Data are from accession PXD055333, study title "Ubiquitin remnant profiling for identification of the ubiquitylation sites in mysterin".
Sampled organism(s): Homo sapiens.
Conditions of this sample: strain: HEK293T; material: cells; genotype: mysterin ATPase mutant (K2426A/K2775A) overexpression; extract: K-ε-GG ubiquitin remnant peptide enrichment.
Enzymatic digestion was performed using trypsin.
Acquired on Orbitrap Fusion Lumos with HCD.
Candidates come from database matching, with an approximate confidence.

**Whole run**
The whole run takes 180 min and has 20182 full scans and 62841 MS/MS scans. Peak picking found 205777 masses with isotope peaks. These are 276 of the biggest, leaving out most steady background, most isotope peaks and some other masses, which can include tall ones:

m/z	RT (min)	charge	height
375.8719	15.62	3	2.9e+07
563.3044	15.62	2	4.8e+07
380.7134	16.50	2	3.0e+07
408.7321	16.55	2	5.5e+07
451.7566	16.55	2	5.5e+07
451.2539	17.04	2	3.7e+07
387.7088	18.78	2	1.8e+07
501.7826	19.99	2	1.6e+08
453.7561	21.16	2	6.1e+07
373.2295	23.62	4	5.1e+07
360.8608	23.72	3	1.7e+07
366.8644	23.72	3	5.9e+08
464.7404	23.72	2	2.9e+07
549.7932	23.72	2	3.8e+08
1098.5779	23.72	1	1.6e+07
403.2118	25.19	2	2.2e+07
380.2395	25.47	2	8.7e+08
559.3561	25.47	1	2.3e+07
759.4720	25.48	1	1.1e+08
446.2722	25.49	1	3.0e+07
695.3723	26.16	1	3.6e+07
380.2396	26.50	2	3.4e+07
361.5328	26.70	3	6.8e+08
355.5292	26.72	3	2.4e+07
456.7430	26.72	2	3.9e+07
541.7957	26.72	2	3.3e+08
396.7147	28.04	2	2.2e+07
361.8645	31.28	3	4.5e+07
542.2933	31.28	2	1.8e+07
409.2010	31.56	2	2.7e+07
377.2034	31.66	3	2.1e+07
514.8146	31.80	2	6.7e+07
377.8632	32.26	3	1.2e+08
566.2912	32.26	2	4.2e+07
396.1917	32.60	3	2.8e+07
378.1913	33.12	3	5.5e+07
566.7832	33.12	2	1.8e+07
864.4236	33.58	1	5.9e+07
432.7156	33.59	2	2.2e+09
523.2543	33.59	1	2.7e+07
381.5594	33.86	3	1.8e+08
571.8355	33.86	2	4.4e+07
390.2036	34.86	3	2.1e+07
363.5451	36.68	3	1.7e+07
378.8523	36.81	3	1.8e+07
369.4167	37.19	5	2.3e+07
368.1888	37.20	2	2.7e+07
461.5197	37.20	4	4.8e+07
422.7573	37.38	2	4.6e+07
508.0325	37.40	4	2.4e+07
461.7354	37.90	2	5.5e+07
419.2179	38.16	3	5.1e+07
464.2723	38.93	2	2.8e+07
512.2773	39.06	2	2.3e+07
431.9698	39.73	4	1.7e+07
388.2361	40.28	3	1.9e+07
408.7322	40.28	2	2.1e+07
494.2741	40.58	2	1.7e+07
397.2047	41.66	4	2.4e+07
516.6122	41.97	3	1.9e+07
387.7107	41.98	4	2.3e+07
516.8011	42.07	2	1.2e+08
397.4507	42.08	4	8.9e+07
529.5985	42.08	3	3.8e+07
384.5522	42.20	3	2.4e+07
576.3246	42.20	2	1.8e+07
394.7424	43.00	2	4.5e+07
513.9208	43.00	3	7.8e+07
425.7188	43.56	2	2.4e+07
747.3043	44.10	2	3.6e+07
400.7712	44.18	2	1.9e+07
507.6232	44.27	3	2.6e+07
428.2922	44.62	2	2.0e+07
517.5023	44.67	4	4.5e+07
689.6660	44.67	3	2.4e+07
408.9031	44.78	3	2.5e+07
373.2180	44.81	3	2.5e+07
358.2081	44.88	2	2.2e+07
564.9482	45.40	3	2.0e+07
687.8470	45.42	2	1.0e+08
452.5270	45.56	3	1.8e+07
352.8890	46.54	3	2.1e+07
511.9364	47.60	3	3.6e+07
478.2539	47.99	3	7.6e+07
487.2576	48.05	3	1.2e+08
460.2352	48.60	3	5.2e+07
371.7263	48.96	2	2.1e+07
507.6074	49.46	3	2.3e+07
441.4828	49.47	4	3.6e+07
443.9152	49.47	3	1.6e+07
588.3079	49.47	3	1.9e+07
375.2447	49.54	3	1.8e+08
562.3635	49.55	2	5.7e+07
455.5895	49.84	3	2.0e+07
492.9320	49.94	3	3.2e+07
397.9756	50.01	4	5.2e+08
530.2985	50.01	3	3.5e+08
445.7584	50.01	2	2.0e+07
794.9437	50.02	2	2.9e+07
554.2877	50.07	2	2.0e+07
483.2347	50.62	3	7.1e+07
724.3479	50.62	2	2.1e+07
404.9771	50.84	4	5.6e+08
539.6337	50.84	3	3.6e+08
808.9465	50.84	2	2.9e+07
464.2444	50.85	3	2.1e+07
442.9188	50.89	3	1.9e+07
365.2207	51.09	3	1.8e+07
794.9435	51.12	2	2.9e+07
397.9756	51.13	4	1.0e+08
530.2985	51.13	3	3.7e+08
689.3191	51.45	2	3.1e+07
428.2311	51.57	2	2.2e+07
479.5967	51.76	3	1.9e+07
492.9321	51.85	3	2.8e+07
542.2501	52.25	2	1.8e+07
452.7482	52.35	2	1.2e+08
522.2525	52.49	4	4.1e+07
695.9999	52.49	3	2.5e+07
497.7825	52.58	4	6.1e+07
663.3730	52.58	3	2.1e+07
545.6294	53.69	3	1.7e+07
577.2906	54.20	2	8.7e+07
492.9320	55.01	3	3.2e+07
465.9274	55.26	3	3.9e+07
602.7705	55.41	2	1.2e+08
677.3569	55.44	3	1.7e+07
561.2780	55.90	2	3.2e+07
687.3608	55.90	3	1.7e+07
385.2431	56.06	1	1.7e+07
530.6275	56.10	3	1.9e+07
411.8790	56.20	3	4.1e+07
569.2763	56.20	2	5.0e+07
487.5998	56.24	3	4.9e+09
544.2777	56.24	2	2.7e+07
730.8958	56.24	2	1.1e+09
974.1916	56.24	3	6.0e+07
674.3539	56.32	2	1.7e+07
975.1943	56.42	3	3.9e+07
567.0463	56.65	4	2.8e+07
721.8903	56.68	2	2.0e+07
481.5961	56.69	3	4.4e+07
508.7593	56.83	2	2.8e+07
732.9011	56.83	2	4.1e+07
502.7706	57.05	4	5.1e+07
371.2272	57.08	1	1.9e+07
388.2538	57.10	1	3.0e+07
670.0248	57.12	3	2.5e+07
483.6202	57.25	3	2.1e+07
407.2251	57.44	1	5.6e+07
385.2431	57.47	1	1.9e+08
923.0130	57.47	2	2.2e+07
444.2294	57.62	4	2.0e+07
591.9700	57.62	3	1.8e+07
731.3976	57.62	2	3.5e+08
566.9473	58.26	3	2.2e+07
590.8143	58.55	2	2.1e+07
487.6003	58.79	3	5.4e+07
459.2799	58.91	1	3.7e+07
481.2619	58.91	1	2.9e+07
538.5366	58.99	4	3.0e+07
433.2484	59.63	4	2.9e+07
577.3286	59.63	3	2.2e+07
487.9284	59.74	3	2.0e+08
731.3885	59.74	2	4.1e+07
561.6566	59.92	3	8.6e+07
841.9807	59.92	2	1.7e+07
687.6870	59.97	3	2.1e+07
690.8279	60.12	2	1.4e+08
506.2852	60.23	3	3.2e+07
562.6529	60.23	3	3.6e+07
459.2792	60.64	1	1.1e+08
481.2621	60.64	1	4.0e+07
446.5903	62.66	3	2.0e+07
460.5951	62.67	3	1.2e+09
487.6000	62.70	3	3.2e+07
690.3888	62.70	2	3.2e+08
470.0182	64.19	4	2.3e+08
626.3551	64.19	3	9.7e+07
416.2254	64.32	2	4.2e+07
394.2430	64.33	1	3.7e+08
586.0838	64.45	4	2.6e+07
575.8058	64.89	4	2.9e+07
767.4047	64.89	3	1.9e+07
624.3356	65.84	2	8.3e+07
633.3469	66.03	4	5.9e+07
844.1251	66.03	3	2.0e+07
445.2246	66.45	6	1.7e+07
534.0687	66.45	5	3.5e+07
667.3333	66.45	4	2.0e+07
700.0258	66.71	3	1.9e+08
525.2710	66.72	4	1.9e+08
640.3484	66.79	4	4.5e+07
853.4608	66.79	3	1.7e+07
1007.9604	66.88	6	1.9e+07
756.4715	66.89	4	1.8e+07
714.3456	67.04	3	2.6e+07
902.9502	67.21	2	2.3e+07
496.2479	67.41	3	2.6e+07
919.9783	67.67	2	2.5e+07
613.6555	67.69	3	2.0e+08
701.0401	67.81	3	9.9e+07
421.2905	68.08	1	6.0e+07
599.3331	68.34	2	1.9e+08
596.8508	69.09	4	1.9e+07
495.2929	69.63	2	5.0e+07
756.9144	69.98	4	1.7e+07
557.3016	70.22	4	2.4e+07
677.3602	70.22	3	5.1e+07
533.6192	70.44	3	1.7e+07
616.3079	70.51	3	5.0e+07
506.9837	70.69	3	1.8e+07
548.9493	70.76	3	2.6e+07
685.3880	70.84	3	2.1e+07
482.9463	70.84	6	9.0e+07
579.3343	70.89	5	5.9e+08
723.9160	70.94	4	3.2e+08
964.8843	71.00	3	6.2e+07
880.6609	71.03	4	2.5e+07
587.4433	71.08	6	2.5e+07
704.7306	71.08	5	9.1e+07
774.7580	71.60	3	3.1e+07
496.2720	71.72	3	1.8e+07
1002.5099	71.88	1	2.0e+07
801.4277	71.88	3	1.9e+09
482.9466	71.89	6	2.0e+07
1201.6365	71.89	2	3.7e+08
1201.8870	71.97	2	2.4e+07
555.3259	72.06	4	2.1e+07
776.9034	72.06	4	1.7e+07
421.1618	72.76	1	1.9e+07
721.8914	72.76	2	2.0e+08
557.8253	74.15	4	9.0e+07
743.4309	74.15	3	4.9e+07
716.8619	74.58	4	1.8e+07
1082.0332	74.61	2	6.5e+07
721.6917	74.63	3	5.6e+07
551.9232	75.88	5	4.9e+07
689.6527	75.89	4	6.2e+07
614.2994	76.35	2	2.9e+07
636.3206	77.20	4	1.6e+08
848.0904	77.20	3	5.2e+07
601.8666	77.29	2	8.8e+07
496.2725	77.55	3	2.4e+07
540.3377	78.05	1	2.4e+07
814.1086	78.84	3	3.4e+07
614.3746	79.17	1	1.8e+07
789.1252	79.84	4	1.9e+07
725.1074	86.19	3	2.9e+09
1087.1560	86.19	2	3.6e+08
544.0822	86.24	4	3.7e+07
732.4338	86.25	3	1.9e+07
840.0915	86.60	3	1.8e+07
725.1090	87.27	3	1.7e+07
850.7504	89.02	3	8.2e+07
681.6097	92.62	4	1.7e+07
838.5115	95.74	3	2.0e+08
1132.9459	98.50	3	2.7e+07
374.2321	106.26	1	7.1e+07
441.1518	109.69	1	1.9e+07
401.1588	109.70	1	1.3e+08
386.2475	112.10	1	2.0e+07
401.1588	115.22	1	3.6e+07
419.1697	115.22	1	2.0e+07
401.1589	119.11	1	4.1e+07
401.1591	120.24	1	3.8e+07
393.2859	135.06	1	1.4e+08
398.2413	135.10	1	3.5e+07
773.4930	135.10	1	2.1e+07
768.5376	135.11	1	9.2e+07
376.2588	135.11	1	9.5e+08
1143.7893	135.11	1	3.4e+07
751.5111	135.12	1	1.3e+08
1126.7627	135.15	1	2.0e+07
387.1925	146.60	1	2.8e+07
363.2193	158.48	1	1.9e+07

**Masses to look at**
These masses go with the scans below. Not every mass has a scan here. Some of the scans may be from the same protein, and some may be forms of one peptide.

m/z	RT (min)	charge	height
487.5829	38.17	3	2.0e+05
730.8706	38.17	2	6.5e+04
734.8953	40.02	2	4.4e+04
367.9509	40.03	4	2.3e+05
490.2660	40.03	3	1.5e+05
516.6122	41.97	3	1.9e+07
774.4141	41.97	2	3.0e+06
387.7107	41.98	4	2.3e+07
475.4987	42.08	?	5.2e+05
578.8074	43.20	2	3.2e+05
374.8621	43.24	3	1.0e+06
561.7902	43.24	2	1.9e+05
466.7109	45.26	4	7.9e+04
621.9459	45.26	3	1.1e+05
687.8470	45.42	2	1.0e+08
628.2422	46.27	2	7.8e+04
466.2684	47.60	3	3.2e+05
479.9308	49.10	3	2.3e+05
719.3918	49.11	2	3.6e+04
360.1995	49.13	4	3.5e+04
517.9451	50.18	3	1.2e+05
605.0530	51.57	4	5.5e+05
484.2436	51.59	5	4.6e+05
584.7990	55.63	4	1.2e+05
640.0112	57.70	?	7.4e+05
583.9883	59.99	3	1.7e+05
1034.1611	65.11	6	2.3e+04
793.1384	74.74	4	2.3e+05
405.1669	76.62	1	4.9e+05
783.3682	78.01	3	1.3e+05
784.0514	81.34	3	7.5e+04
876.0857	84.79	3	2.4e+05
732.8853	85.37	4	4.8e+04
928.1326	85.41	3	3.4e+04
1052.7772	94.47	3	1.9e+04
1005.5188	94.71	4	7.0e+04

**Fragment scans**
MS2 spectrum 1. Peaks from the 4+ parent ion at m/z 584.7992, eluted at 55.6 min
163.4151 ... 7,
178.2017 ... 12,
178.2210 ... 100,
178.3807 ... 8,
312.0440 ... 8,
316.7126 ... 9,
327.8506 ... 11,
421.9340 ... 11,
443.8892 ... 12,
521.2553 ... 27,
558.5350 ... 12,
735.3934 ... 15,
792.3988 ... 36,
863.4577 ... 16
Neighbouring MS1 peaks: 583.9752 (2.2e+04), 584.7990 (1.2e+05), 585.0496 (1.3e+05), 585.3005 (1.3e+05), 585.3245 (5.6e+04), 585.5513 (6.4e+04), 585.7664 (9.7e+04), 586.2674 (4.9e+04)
Call: QK[+114.0429]DTEPTNFKVAAGTLDASTK - 0.30; alternatively QKDTEPTNFK[+114.0429]VAAGTLDASTK - 0.30
The fragments leave the site open.
Protein: Condensin complex subunit 2 (NCAPH, Q15003), if the peptide is right
Ion assignments, taking the likeliest candidate: 521.2553 -> y5+ | 735.3934 -> y7+ | 792.3988 -> y8+ | 863.4577 -> y9+

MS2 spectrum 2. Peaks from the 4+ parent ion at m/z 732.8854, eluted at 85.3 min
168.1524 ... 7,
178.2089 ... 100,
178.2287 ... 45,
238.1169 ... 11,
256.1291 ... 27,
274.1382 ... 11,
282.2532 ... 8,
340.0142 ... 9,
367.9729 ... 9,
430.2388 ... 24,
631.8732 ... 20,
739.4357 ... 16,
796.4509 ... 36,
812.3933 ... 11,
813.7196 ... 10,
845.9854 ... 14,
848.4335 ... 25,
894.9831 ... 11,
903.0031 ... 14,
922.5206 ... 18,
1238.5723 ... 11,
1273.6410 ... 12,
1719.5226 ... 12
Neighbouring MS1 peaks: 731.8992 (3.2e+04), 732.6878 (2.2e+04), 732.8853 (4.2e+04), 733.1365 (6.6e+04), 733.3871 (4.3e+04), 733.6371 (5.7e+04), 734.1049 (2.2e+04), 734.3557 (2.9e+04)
Call: ATTLPTDFNYNVDTLVQLHLK[+114.0429]PGTR - 0.90
Protein: Condensin complex subunit 2 (NCAPH, Q15003)
Ion assignments: 256.1291 -> b3-H2O+ | 274.1382 -> b3+ | 430.2388 -> y4+ | 631.8732 -> y10++ | 796.4509 -> y13++ | 845.9854 -> y14++ | 903.0031 -> y15++ | 922.5206 -> y7+ | 1238.5723 -> b11+

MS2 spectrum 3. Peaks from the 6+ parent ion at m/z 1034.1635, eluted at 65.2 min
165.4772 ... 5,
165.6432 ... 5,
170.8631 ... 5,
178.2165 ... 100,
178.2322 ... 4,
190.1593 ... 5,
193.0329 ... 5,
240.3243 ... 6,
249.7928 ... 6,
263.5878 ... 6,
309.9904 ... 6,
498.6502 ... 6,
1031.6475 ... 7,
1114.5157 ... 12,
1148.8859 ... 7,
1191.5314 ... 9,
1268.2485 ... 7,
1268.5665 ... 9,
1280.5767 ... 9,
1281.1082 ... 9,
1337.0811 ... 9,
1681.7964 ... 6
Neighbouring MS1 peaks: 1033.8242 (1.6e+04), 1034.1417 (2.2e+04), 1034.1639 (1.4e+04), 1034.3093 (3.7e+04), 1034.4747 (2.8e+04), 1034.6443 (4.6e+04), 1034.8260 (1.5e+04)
Call: unknown

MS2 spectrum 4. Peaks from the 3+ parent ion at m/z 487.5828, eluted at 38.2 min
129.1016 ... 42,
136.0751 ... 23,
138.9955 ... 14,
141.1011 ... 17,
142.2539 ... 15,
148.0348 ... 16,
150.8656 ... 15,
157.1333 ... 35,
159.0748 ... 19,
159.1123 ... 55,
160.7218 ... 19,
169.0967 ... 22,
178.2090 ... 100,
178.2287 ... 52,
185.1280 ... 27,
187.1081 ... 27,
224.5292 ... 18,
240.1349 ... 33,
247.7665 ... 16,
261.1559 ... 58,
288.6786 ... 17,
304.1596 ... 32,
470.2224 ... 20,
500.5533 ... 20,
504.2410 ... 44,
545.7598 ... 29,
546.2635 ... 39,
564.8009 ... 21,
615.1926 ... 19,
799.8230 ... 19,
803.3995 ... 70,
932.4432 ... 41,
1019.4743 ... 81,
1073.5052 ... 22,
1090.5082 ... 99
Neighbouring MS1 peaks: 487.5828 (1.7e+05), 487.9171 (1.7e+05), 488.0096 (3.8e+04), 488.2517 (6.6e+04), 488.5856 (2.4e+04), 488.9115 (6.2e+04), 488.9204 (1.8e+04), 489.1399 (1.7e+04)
Call: VSAIASEGK[+114.0429]AEER - 0.99
Protein: Negative elongation factor B (NELFB, Q8WX92)
Ion assignments: 157.1333 -> AI-CO internal | 159.0748 -> SA internal | 159.1123 -> a2+ | 169.0967 -> b2-H2O+ | 185.1280 -> AI internal | 187.1081 -> b2+ | 240.1349 -> b3-H2O+ | 304.1596 -> y2+ | 504.2410 -> y4+ | 545.7598 -> y9++ | 546.2635 -> y9++ 13C | 803.3995 -> y6+ | 932.4432 -> y7+ | 1019.4743 -> y8+ | 1090.5082 -> y9+

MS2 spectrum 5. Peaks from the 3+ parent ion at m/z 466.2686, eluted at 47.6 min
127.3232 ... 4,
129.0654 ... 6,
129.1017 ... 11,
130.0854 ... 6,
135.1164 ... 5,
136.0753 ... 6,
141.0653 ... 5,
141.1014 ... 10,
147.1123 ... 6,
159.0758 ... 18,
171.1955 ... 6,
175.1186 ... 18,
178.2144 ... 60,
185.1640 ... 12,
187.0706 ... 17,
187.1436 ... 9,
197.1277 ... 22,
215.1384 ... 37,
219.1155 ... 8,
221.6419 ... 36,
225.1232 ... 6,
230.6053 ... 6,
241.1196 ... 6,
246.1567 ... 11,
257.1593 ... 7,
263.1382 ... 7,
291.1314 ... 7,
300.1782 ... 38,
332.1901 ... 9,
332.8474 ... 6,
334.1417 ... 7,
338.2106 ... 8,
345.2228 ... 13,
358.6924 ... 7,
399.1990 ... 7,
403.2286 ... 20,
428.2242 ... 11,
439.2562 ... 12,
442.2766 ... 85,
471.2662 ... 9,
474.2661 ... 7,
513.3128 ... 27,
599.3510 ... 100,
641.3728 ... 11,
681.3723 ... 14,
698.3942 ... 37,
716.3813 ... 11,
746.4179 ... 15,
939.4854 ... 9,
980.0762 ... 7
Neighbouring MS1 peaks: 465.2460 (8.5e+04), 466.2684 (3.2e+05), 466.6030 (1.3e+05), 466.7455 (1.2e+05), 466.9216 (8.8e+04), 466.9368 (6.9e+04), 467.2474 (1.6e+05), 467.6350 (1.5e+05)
Call: ELLTK[+114.0429]GQAPAVR - 0.99
Protein: Separin (ESPL1, Q14674)
Ion assignments: 175.1186 -> y1+ | 215.1384 -> a2+ | 221.6419 -> y4++ | 225.1232 -> b2-H2O+ | 257.1593 -> y5++ | 338.2106 -> b3-H2O+ | 345.2228 -> y3+ | 428.2242 -> K[+114.0429]GQ internal | 439.2562 -> b4-H2O+ | 442.2766 -> y4+ | 513.3128 -> y5+ | 641.3728 -> y6+ | 681.3723 -> y7-NH3+ | 698.3942 -> y7+

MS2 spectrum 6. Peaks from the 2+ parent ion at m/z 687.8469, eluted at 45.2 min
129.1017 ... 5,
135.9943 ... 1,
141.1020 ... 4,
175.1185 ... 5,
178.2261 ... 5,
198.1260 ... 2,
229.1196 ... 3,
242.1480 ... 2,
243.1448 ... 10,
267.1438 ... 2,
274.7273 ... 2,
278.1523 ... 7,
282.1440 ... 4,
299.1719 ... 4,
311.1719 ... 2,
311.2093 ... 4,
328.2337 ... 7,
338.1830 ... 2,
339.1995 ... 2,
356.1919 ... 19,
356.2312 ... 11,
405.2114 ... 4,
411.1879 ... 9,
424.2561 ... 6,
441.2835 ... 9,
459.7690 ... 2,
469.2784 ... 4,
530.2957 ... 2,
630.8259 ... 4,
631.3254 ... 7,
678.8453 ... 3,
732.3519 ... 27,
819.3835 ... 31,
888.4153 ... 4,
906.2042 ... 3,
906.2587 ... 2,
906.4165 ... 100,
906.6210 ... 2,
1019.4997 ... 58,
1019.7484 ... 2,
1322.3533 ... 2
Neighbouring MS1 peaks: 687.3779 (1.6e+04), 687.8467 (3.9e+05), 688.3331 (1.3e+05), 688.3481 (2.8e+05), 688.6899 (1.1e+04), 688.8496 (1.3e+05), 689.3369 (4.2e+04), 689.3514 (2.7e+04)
Call: [+42.0106]-AK[+114.0429]ISSPTETER - 0.99
Protein: Protein S100-A11 (S100A11, P31949)
Ion assignments: 175.1185 -> y1+ | 328.2337 -> K[+114.0429]I-CO internal | 338.1830 -> b2-H2O+ | 356.1919 -> b2+ | 356.2312 -> K[+114.0429]I internal | 405.2114 -> y3+ | 441.2835 -> a3+ | 469.2784 -> b3+ | 530.2957 -> K[+114.0429]ISS internal | 631.3254 -> y10++ | 678.8453 -> precursor-H2O++ | 732.3519 -> y6+ | 819.3835 -> y7+ | 888.4153 -> y8-H2O+ | 906.4165 -> y8+ | 1019.4997 -> y9+

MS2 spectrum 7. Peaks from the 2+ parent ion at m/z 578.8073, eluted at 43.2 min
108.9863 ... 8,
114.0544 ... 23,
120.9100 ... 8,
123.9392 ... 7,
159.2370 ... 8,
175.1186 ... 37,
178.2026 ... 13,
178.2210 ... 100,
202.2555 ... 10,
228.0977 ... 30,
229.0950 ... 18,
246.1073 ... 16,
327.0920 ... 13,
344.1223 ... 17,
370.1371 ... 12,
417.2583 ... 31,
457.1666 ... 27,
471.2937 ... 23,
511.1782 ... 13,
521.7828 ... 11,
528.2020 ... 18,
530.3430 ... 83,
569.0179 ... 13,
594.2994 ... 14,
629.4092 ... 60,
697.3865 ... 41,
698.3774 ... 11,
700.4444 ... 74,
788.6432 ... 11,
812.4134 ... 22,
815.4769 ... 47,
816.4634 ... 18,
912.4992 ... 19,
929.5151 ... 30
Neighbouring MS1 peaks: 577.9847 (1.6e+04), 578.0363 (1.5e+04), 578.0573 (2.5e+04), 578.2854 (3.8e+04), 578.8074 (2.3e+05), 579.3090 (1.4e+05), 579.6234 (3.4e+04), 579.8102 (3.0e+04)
Call: [+42.0106]-ANNDAVLK[+114.0429]R - 0.99
Protein: Aminoacyl tRNA synthase complex-interacting multifunctional protein 1 (AIMP1, Q12904)
Ion assignments: 114.0544 -> b1+ | 175.1186 -> y1+ | 228.0977 -> b2+ | 229.0950 -> NN internal | 344.1223 -> NND internal | 417.2583 -> y2+ | 457.1666 -> b4+ | 511.1782 -> b5-NH3+ | 528.2020 -> b5+ | 530.3430 -> y3+ | 629.4092 -> y4+ | 700.4444 -> y5+ | 815.4769 -> y6+ | 929.5151 -> y7+

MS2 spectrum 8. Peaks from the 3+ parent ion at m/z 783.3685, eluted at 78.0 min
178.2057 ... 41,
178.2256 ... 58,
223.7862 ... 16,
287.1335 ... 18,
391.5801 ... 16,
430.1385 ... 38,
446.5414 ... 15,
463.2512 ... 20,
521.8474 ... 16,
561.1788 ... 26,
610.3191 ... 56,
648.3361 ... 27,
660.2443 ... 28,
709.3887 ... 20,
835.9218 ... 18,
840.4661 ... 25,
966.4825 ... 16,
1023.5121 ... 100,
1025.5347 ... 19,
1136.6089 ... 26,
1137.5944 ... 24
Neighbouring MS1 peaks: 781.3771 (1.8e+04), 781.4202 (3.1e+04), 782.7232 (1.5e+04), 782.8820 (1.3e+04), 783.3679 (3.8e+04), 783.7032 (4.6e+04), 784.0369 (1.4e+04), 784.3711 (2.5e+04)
Call: ETGC[+57.0215]MVYEK[+114.0429]LGEQVFGTTGK - 0.90
Protein: Sodium-coupled neutral amino acid symporter 1 (SLC38A1, Q9H2H9)
Ion assignments: 430.1385 -> b4-H2O+ | 463.2512 -> y5+ | 561.1788 -> b5-H2O+ | 610.3191 -> y6+ | 648.3361 -> YEK[+114.0429]L internal | 660.2443 -> b6-H2O+ | 709.3887 -> y7+ | 835.9218 -> y14++ | 966.4825 -> y9+ | 1023.5121 -> y10+

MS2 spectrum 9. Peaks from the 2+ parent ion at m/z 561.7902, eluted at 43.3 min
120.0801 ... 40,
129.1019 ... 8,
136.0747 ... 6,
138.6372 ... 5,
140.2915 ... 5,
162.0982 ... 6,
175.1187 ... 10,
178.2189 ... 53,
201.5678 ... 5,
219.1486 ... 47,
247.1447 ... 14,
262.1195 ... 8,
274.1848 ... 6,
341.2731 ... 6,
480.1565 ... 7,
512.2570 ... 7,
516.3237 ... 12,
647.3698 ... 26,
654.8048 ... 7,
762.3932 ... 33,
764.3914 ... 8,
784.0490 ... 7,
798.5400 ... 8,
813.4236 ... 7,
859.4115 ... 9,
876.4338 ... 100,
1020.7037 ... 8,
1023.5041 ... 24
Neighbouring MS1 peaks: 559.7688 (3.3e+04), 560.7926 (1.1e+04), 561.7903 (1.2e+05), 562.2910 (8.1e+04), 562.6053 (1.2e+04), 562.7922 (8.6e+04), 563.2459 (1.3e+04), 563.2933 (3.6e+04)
Call: VFNDMK[+114.0429]VR - 0.99
Protein: Cofilin-1 (CFL1, P23528) (or a close relative)
Ion assignments: 120.0801 -> imm(F) | 175.1187 -> y1+ | 219.1486 -> a2+ | 247.1447 -> b2+ | 262.1195 -> FN internal | 274.1848 -> y2+ | 512.2570 -> y7++ | 516.3237 -> y3+ | 647.3698 -> y4+ | 762.3932 -> y5+ | 859.4115 -> y6-NH3+ | 876.4338 -> y6+ | 1023.5041 -> y7+

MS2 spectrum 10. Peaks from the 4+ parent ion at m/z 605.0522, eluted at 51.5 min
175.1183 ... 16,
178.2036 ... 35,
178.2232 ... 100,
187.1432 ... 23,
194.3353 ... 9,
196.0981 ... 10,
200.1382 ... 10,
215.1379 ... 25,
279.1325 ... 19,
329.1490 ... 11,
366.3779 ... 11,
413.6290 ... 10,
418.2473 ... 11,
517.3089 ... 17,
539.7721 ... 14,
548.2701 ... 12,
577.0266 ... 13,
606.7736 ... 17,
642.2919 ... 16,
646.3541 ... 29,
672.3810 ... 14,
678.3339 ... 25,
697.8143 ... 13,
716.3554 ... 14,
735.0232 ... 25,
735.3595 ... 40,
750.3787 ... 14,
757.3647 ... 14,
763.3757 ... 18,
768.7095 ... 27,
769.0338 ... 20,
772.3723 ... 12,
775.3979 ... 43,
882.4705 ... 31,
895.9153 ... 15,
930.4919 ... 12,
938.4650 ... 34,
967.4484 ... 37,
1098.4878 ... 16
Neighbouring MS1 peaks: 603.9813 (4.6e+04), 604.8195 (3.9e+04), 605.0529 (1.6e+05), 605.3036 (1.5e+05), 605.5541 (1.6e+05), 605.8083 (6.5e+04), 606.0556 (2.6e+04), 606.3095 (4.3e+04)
Call: LTGIK[+114.0429]HELQANC[+57.0215]YEEVKDR - 0.99
Protein: Cofilin-1 (CFL1, P23528)
Ion assignments: 175.1183 -> y1+ | 187.1432 -> a2+ | 215.1379 -> b2+ | 418.2473 -> y3+ | 517.3089 -> y4+ | 548.2701 -> b13+++ | 606.7736 -> y9++ | 642.2919 -> y10++ | 646.3541 -> y5+ | 678.3339 -> y15+++ | 697.8143 -> y11-NH3++ | 735.0232 -> y17+++ | 735.3595 -> y17+++ 13C | 768.7095 -> y18+++ | 775.3979 -> y6+ | 895.9153 -> y14++ | 938.4650 -> y7+ | 1098.4878 -> y8+

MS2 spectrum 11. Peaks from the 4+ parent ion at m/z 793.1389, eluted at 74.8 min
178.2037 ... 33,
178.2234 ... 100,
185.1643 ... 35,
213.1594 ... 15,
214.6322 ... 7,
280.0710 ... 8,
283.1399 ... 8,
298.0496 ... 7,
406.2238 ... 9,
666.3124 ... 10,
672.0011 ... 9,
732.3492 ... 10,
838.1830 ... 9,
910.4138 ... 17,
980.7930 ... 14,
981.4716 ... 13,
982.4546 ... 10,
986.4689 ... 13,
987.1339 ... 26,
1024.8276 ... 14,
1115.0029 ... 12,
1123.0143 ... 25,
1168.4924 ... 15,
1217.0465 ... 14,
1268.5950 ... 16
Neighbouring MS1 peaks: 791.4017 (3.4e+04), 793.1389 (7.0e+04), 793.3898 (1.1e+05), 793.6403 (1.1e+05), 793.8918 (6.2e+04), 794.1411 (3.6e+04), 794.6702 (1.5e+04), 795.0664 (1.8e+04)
Call: VLGGLGK[+114.0429]DAPSLEEVEGHVADGSATEMGTTK - 0.60
Protein: Condensin complex subunit 2 (NCAPH, Q15003), if the peptide is right
Ion assignments: 185.1643 -> a2+ | 213.1594 -> b2+ | 406.2238 -> y4+ | 666.3124 -> y6+ | 982.4546 -> y10+ | 986.4689 -> y29+++ | 1123.0143 -> y22++ | 1168.4924 -> y12+

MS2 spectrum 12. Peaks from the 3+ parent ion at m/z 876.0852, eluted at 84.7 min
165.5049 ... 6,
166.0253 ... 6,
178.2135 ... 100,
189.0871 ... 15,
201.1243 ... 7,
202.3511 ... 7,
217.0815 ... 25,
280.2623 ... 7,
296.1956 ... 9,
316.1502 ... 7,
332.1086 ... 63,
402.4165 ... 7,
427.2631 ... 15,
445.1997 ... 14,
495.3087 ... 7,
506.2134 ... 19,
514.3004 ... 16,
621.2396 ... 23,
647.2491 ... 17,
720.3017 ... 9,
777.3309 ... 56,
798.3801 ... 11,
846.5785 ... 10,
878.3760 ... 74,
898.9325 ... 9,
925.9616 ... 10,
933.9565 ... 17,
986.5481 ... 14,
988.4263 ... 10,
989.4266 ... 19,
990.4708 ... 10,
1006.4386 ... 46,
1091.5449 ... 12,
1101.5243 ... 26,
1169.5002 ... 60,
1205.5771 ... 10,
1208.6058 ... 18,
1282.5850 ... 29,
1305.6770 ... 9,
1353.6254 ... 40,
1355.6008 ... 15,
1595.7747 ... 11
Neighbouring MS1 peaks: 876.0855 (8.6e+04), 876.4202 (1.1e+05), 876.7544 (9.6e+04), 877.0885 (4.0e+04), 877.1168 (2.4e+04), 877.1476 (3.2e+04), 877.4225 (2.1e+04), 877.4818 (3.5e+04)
Call: SEDLSDIASLK[+114.0429]ALYQTGVDNC[+57.0215]GR - 0.99
Protein: Ganglioside-induced differentiation-associated protein 2 (GDAP2, Q9NXN4)
Ion assignments: 189.0871 -> a2+ | 201.1243 -> LS internal | 217.0815 -> b2+ | 316.1502 -> DLS internal | 332.1086 -> b3+ | 427.2631 -> LK[+114.0429]A internal | 445.1997 -> b4+ | 506.2134 -> y4+ | 514.3004 -> ASLK[+114.0429] internal | 621.2396 -> y5+ | 647.2491 -> b6+ | 720.3017 -> y6+ | 777.3309 -> y7+ | 798.3801 -> y13++ | 878.3760 -> y8+ | 933.9565 -> y16++ | 988.4263 -> y9-H2O+ | 989.4266 -> y9-NH3+ | 1006.4386 -> y9+ | 1091.5449 -> y19++ | 1169.5002 -> y10+ | 1205.5771 -> y21++ | 1282.5850 -> y11+ | 1353.6254 -> y12+ | 1595.7747 -> y13+

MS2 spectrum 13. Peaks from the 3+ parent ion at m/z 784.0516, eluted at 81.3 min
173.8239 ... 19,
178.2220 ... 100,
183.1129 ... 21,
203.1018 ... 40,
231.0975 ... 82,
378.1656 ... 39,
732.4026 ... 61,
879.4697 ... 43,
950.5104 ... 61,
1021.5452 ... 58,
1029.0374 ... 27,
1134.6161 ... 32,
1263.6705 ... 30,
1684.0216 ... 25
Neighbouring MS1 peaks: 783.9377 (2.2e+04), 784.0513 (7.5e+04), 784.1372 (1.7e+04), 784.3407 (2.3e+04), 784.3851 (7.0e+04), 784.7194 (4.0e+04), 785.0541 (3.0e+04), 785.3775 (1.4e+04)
Call: TEFLSFM[+15.9949]NTELAAFTK[+114.0429]NQK - 0.90
Protein: Protein S100-A11 (S100A11, P31949)
Ion assignments: 203.1018 -> a2+ | 231.0975 -> b2+ | 378.1656 -> b3+ | 732.4026 -> y5+ | 879.4697 -> y6+ | 950.5104 -> y7+ | 1021.5452 -> y8+ | 1134.6161 -> y9+ | 1263.6705 -> y10+

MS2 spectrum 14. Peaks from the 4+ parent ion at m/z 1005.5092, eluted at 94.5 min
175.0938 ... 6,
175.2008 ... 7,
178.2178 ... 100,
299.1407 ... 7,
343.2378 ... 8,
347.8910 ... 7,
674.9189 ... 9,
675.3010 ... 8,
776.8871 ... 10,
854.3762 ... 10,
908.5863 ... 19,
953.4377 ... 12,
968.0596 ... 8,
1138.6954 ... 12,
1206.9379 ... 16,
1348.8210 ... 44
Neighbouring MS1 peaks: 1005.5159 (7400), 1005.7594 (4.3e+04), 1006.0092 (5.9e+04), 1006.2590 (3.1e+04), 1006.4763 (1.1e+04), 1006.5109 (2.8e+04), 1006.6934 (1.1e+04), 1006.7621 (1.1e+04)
Call: YYPTAEEVYGPEVETIVQEEDTQPLTEPIIK[+114.0429]PVK - 0.60
Protein: 116 kDa U5 small nuclear ribonucleoprotein component (EFTUD2, Q15029), if the peptide is right
Ion assignments: 299.1407 -> a2+ | 343.2378 -> y3+ | 674.9189 -> y11++ | 854.3762 -> b7+ | 908.5863 -> y7+ | 953.4377 -> b8+ | 1138.6954 -> y9+ | 1348.8210 -> y11+

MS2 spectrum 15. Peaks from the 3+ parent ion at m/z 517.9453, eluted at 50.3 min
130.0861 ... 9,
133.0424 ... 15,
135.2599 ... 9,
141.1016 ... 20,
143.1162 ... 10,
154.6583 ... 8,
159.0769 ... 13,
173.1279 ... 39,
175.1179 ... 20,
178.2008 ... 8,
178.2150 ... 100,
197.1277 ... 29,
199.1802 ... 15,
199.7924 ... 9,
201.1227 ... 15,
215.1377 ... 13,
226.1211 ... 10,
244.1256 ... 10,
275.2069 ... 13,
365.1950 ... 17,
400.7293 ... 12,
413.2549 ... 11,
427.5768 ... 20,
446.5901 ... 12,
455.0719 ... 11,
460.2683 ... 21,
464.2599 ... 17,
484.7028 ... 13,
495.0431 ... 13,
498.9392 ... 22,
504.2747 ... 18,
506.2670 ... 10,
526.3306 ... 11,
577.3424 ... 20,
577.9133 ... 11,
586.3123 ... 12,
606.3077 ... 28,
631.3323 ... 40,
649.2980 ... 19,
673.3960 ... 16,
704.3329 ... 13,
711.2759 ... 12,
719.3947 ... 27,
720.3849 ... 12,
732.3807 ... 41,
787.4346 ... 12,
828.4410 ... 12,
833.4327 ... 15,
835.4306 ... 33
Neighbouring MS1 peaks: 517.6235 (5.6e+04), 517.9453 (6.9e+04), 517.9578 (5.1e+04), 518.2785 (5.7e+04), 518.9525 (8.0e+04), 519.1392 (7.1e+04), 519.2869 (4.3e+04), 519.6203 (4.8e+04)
Call: K[+114.0429]AVLFC[+57.0215]LSEDKK - 0.90
Protein: Cofilin-1 (CFL1, P23528)
Ion assignments: 130.0861 -> y1-NH3+ | 133.0424 -> imm(C(cam)) | 275.2069 -> y2+ | 413.2549 -> b3+ | 526.3306 -> b4+ | 606.3077 -> y5+ | 673.3960 -> b5+ | 719.3947 -> y6+ | 833.4327 -> b6+

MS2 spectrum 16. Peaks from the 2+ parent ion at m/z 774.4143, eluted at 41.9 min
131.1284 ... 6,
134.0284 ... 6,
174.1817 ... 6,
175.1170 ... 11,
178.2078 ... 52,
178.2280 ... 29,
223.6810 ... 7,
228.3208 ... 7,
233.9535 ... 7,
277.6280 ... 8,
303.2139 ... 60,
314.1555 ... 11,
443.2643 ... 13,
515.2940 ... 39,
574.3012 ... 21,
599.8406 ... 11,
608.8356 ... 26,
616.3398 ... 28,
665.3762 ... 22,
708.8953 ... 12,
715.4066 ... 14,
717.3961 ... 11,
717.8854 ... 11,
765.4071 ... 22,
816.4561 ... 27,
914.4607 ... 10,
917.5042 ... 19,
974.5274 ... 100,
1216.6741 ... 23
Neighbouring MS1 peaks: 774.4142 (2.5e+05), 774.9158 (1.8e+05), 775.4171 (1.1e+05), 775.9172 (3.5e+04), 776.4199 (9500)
Call: MSLK[+114.0429]GTTVTPDKR - 0.99
Protein: Proteasomal ubiquitin receptor ADRM1 (ADRM1, Q16186)
Ion assignments: 175.1170 -> y1+ | 303.2139 -> y2+ | 314.1555 -> b3-H2O+ | 443.2643 -> SLK[+114.0429] internal | 515.2940 -> y4+ | 574.3012 -> b4+ | 608.8356 -> y10++ | 616.3398 -> y5+ | 665.3762 -> y11++ | 708.8953 -> y12++ | 715.4066 -> y6+ | 765.4071 -> precursor-H2O++ | 816.4561 -> y7+ | 917.5042 -> y8+ | 974.5274 -> y9+ | 1216.6741 -> y10+

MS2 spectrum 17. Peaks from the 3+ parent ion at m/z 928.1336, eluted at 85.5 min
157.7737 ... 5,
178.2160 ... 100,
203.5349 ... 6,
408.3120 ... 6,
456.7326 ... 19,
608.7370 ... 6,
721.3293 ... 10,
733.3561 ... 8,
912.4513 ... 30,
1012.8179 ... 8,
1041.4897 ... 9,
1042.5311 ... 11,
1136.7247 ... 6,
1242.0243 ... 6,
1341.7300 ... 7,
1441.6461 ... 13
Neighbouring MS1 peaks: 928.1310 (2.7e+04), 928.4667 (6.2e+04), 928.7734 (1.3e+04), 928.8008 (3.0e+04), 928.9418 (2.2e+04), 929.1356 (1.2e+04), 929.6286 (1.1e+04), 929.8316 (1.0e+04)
Call: SVLGC[+57.0215]WK[+114.0429]GLLLPSSEEPGPAQEASR - 0.60
Protein: Separin (ESPL1, Q14674), if the peptide is right
Ion assignments: 456.7326 -> y9++ | 721.3293 -> y14++ | 912.4513 -> y9+ | 1041.4897 -> y10+ | 1341.7300 -> b11+ | 1441.6461 -> y14+

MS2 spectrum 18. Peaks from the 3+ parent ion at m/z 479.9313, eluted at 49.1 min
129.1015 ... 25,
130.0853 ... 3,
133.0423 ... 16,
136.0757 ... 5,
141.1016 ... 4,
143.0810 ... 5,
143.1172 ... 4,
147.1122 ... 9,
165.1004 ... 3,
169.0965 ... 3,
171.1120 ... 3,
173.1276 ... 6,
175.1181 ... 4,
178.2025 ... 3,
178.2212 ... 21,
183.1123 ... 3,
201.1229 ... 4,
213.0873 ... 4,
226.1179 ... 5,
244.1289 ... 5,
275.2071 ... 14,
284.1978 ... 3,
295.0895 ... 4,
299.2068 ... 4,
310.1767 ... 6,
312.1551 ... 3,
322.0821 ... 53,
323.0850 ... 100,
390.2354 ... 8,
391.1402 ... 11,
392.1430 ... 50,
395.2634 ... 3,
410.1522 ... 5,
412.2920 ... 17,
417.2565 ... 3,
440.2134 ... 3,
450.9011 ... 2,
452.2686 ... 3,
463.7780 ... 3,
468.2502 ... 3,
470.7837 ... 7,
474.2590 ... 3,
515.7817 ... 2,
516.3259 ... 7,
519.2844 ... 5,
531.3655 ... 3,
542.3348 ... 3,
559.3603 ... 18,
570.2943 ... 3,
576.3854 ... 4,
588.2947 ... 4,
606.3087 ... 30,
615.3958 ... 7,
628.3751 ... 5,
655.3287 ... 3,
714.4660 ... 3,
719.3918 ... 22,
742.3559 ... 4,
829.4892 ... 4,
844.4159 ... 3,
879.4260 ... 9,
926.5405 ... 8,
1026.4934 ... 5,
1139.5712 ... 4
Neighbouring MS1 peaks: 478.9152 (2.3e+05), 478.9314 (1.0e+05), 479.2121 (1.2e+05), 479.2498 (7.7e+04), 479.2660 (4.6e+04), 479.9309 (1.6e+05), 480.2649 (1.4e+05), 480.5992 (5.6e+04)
Against scan 15, this peptide measures about 114.04 Da lighter. The peaks in common include that scan's y2+ and y5+. Shifted by that mass: scan 15's b3+ to 299.2068, b4+ to 412.2920, b5+ to 559.3603, b6+ to 719.3918.
Call: KAVLFC[+57.0215]LSEDKK - 0.99
Protein: Cofilin-1 (CFL1, P23528)
Ion assignments: 129.1015 -> y1-H2O+ | 130.0853 -> y1-NH3+ | 133.0423 -> imm(C(cam)) | 141.1016 -> b3-H2O++ | 147.1122 -> y1+ | 183.1123 -> b2-NH3+ | 275.2071 -> y2+ | 284.1978 -> AVL internal | 299.2068 -> b3+ | 390.2354 -> y3+ | 395.2634 -> b4-NH3+ | 412.2920 -> b4+ | 440.2134 -> y7++ | 474.2590 -> precursor-NH3+++ | 515.7817 -> b9-H2O++ | 519.2844 -> y4+ | 531.3655 -> a5+ | 542.3348 -> b5-NH3+ | 559.3603 -> b5+ | 570.2943 -> y9++ | 588.2947 -> y5-H2O+ | 606.3087 -> y5+ | 719.3918 -> b6+ | 879.4260 -> y7+ | 1026.4934 -> y8+ | 1139.5712 -> y9+

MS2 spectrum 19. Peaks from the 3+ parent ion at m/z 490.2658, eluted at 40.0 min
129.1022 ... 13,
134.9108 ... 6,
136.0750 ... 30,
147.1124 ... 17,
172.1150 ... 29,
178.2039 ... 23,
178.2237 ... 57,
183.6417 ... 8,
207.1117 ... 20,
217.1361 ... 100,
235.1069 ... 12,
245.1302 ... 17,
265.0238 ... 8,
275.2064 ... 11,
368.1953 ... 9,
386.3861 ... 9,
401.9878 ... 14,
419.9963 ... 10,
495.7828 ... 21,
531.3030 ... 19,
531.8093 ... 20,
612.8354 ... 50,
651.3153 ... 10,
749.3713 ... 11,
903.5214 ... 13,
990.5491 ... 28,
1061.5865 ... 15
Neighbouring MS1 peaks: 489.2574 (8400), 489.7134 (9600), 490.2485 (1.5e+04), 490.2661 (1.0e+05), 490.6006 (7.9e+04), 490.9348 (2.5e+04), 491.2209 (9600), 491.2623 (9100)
Call: MIYASSK[+114.0429]DAIKK - 0.90; alternatively MIYASSKDAIK[+114.0429]K - 0.05
The fragments leave the site open.
Protein: Cofilin-1 (CFL1, P23528) (or a close relative)
Ion assignments, taking the likeliest candidate: 129.1022 -> y1-H2O+ | 136.0750 -> imm(Y) | 147.1124 -> y1+ | 207.1117 -> YA-CO internal | 217.1361 -> a2+ | 235.1069 -> YA internal | 245.1302 -> b2+ | 275.2064 -> y2+ | 495.7828 -> y8++ | 531.3030 -> y9++ | 531.8093 -> y9++ 13C | 612.8354 -> y10++ | 903.5214 -> y7+ | 990.5491 -> y8+ | 1061.5865 -> y9+

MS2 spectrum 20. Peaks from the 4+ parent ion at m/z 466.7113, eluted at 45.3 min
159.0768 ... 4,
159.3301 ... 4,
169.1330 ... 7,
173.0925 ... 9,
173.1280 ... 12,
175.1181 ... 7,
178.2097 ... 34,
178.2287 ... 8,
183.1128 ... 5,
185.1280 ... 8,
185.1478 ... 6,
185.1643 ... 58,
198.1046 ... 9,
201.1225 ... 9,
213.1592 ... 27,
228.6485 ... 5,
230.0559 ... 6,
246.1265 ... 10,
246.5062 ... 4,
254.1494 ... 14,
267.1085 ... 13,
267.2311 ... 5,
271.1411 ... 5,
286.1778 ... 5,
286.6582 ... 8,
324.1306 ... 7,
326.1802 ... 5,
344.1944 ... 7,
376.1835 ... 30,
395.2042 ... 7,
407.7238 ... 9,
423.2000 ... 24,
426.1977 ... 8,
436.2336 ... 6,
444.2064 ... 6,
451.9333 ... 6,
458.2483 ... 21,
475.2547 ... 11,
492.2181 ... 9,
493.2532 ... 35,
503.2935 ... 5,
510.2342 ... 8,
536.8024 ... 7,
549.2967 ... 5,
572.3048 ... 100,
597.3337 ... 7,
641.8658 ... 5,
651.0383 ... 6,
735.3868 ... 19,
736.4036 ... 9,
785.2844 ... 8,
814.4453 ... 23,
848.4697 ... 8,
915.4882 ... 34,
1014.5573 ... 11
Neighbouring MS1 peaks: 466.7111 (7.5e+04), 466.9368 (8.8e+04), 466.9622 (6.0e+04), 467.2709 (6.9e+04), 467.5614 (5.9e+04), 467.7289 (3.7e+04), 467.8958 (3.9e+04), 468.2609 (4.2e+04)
Call: HEGVSC[+57.0215]DAC[+57.0215]LK[+114.0429]GNFR - 0.99
Protein: E3 ubiquitin-protein ligase KCMF1 (KCMF1, Q9P0J7)
Ion assignments: 175.1181 -> y1+ | 267.1085 -> b2+ | 324.1306 -> b3+ | 395.2042 -> a4+ | 423.2000 -> b4+ | 436.2336 -> y3+ | 492.2181 -> b5-H2O+ | 493.2532 -> y4+ | 510.2342 -> b5+ | 735.3868 -> y5+ | 785.2844 -> b7+ | 848.4697 -> y6+

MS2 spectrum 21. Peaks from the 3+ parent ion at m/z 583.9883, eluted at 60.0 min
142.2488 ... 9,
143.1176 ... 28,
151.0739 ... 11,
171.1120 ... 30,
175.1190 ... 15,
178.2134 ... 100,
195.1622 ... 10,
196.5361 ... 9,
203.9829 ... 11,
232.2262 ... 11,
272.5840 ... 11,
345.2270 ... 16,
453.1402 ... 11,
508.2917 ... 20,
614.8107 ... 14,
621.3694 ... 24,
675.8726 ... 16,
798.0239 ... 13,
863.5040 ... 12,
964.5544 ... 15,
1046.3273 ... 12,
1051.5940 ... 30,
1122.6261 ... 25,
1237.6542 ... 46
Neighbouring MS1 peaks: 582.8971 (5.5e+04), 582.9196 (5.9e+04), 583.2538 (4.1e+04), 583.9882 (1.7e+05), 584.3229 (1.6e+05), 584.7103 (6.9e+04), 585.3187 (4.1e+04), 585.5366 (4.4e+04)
Call: VAAGTLDASTK[+114.0429]IYAVR - 0.99
Protein: Condensin complex subunit 2 (NCAPH, Q15003)
Ion assignments: 143.1176 -> a2+ | 171.1120 -> b2+ | 175.1190 -> y1+ | 345.2270 -> y3+ | 508.2917 -> y4+ | 621.3694 -> y5+ | 675.8726 -> y11++ | 863.5040 -> y6+ | 964.5544 -> y7+ | 1051.5940 -> y8+ | 1122.6261 -> y9+ | 1237.6542 -> y10+

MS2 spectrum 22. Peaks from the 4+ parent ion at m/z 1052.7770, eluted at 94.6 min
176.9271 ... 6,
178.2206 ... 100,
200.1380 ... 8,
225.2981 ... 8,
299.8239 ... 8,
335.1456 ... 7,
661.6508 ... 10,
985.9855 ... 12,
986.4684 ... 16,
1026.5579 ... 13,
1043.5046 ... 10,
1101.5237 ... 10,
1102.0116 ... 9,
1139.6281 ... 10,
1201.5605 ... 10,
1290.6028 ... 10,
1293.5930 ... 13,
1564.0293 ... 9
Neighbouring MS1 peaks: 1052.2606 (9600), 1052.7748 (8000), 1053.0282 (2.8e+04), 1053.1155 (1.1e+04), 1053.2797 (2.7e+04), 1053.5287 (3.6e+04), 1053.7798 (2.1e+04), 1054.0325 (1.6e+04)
Call: NIILEEGKEILVGDVGQTVDDPYATFVK[+114.0429]M[+15.9949]LPDKDC[+57.0215]R - 0.35; alternatively NIILEEGKEILVGDVGQTVDDPYATFVKM[+15.9949]LPDK[+114.0429]DC[+57.0215]R - 0.25
The fragments leave the site open.
Protein: Cofilin-1 (CFL1, P23528), if the peptide is right
Ion assignments, taking the likeliest candidate: 200.1380 -> a2+ | 335.1456 -> y2+ | 985.9855 -> y15++ | 1026.5579 -> b9+ | 1043.5046 -> y16++ | 1139.6281 -> b10+ | 1293.5930 -> y21++

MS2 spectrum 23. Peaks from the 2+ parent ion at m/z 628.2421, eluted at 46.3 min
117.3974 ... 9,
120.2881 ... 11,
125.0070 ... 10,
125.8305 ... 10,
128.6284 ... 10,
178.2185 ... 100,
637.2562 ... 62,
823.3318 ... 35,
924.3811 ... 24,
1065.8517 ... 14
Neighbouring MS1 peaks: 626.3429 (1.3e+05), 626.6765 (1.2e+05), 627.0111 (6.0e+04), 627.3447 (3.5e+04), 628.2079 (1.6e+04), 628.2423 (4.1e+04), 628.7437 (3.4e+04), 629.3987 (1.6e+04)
Call: GNC[+57.0215]TWGMNC[+57.0215]R - 0.90
Protein: Zinc finger CCCH domain-containing protein 18 (ZC3H18, Q86VM9)
Ion assignments: 637.2562 -> y5+ | 823.3318 -> y6+ | 924.3811 -> y7+

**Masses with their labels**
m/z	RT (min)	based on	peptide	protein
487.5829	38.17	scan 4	VSAIASEGK[+114.0429]AEER	NELFB
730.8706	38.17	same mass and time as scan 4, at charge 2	VSAIASEGK[+114.0429]AEER	NELFB
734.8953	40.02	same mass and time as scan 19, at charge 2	MIYASSK[+114.0429]DAIKK (site uncertain)	CFL1 (or a close relative)
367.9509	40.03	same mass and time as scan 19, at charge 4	MIYASSK[+114.0429]DAIKK (site uncertain)	CFL1 (or a close relative)
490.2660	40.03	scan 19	MIYASSK[+114.0429]DAIKK (site uncertain)	CFL1 (or a close relative)
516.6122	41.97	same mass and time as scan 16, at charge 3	MSLK[+114.0429]GTTVTPDKR	ADRM1
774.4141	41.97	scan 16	MSLK[+114.0429]GTTVTPDKR	ADRM1
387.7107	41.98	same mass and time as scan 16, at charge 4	MSLK[+114.0429]GTTVTPDKR	ADRM1
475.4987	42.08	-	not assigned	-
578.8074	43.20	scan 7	[+42.0106]-ANNDAVLK[+114.0429]R	AIMP1
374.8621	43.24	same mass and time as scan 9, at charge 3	VFNDMK[+114.0429]VR	CFL1 (or a close relative)
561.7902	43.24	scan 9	VFNDMK[+114.0429]VR	CFL1 (or a close relative)
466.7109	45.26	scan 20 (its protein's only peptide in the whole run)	HEGVSC[+57.0215]DAC[+57.0215]LK[+114.0429]GNFR	KCMF1 (rests on one peptide)
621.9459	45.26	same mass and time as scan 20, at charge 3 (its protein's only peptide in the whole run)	HEGVSC[+57.0215]DAC[+57.0215]LK[+114.0429]GNFR	KCMF1 (rests on one peptide)
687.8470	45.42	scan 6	[+42.0106]-AK[+114.0429]ISSPTETER	S100A11
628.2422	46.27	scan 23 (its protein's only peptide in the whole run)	GNC[+57.0215]TWGMNC[+57.0215]R	ZC3H18 (rests on one peptide)
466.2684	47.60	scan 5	ELLTK[+114.0429]GQAPAVR	ESPL1
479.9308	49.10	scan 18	KAVLFC[+57.0215]LSEDKK	CFL1
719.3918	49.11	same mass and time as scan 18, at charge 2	KAVLFC[+57.0215]LSEDKK	CFL1
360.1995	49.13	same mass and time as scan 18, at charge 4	KAVLFC[+57.0215]LSEDKK	CFL1
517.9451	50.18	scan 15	K[+114.0429]AVLFC[+57.0215]LSEDKK	CFL1
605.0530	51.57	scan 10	LTGIK[+114.0429]HELQANC[+57.0215]YEEVKDR	CFL1
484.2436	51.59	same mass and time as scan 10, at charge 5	LTGIK[+114.0429]HELQANC[+57.0215]YEEVKDR	CFL1
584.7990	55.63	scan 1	QK[+114.0429]DTEPTNFKVAAGTLDASTK (only a guess)	NCAPH, if the peptide is right
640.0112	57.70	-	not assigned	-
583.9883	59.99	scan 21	VAAGTLDASTK[+114.0429]IYAVR	NCAPH
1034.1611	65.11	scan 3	not assigned	-
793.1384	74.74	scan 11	VLGGLGK[+114.0429]DAPSLEEVEGHVADGSATEMGTTK (uncertain)	NCAPH, if the peptide is right
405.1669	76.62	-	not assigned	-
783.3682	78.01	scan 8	ETGC[+57.0215]MVYEK[+114.0429]LGEQVFGTTGK	SLC38A1
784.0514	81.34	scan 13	TEFLSFM[+15.9949]NTELAAFTK[+114.0429]NQK	S100A11
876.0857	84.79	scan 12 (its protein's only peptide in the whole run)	SEDLSDIASLK[+114.0429]ALYQTGVDNC[+57.0215]GR	GDAP2 (rests on one peptide)
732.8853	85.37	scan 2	ATTLPTDFNYNVDTLVQLHLK[+114.0429]PGTR	NCAPH
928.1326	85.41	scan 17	SVLGC[+57.0215]WK[+114.0429]GLLLPSSEEPGPAQEASR (uncertain)	ESPL1, if the peptide is right
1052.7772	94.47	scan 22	NIILEEGKEILVGDVGQTVDDPYATFVK[+114.0429]M[+15.9949]LPDKDC[+57.0215]R (only a guess)	CFL1, if the peptide is right
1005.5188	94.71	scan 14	YYPTAEEVYGPEVETIVQEEDTQPLTEPIIK[+114.0429]PVK (uncertain)	EFTUD2, if the peptide is right

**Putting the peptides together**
- Scans 2 and 21: 2 peptides of Condensin complex subunit 2 (NCAPH, Q15003). These scans cover residues 153-168 and 505-529 of its 741 residues. Scans 1 and 11 may belong here too.
- Scans 6 and 13: 2 peptides of Protein S100-A11 (S100A11, P31949). These scans cover residues 2-12 and 37-55 of its 105 residues.
- Scans 9, 10, 15, 18 and 19: 4 peptides of Cofilin-1 (CFL1, P23528). These scans cover residues 14-21, 34-45, 115-126 and 128-146 of its 166 residues. 2 of the peptides could also come from a close relative. Scan 22 may belong here too.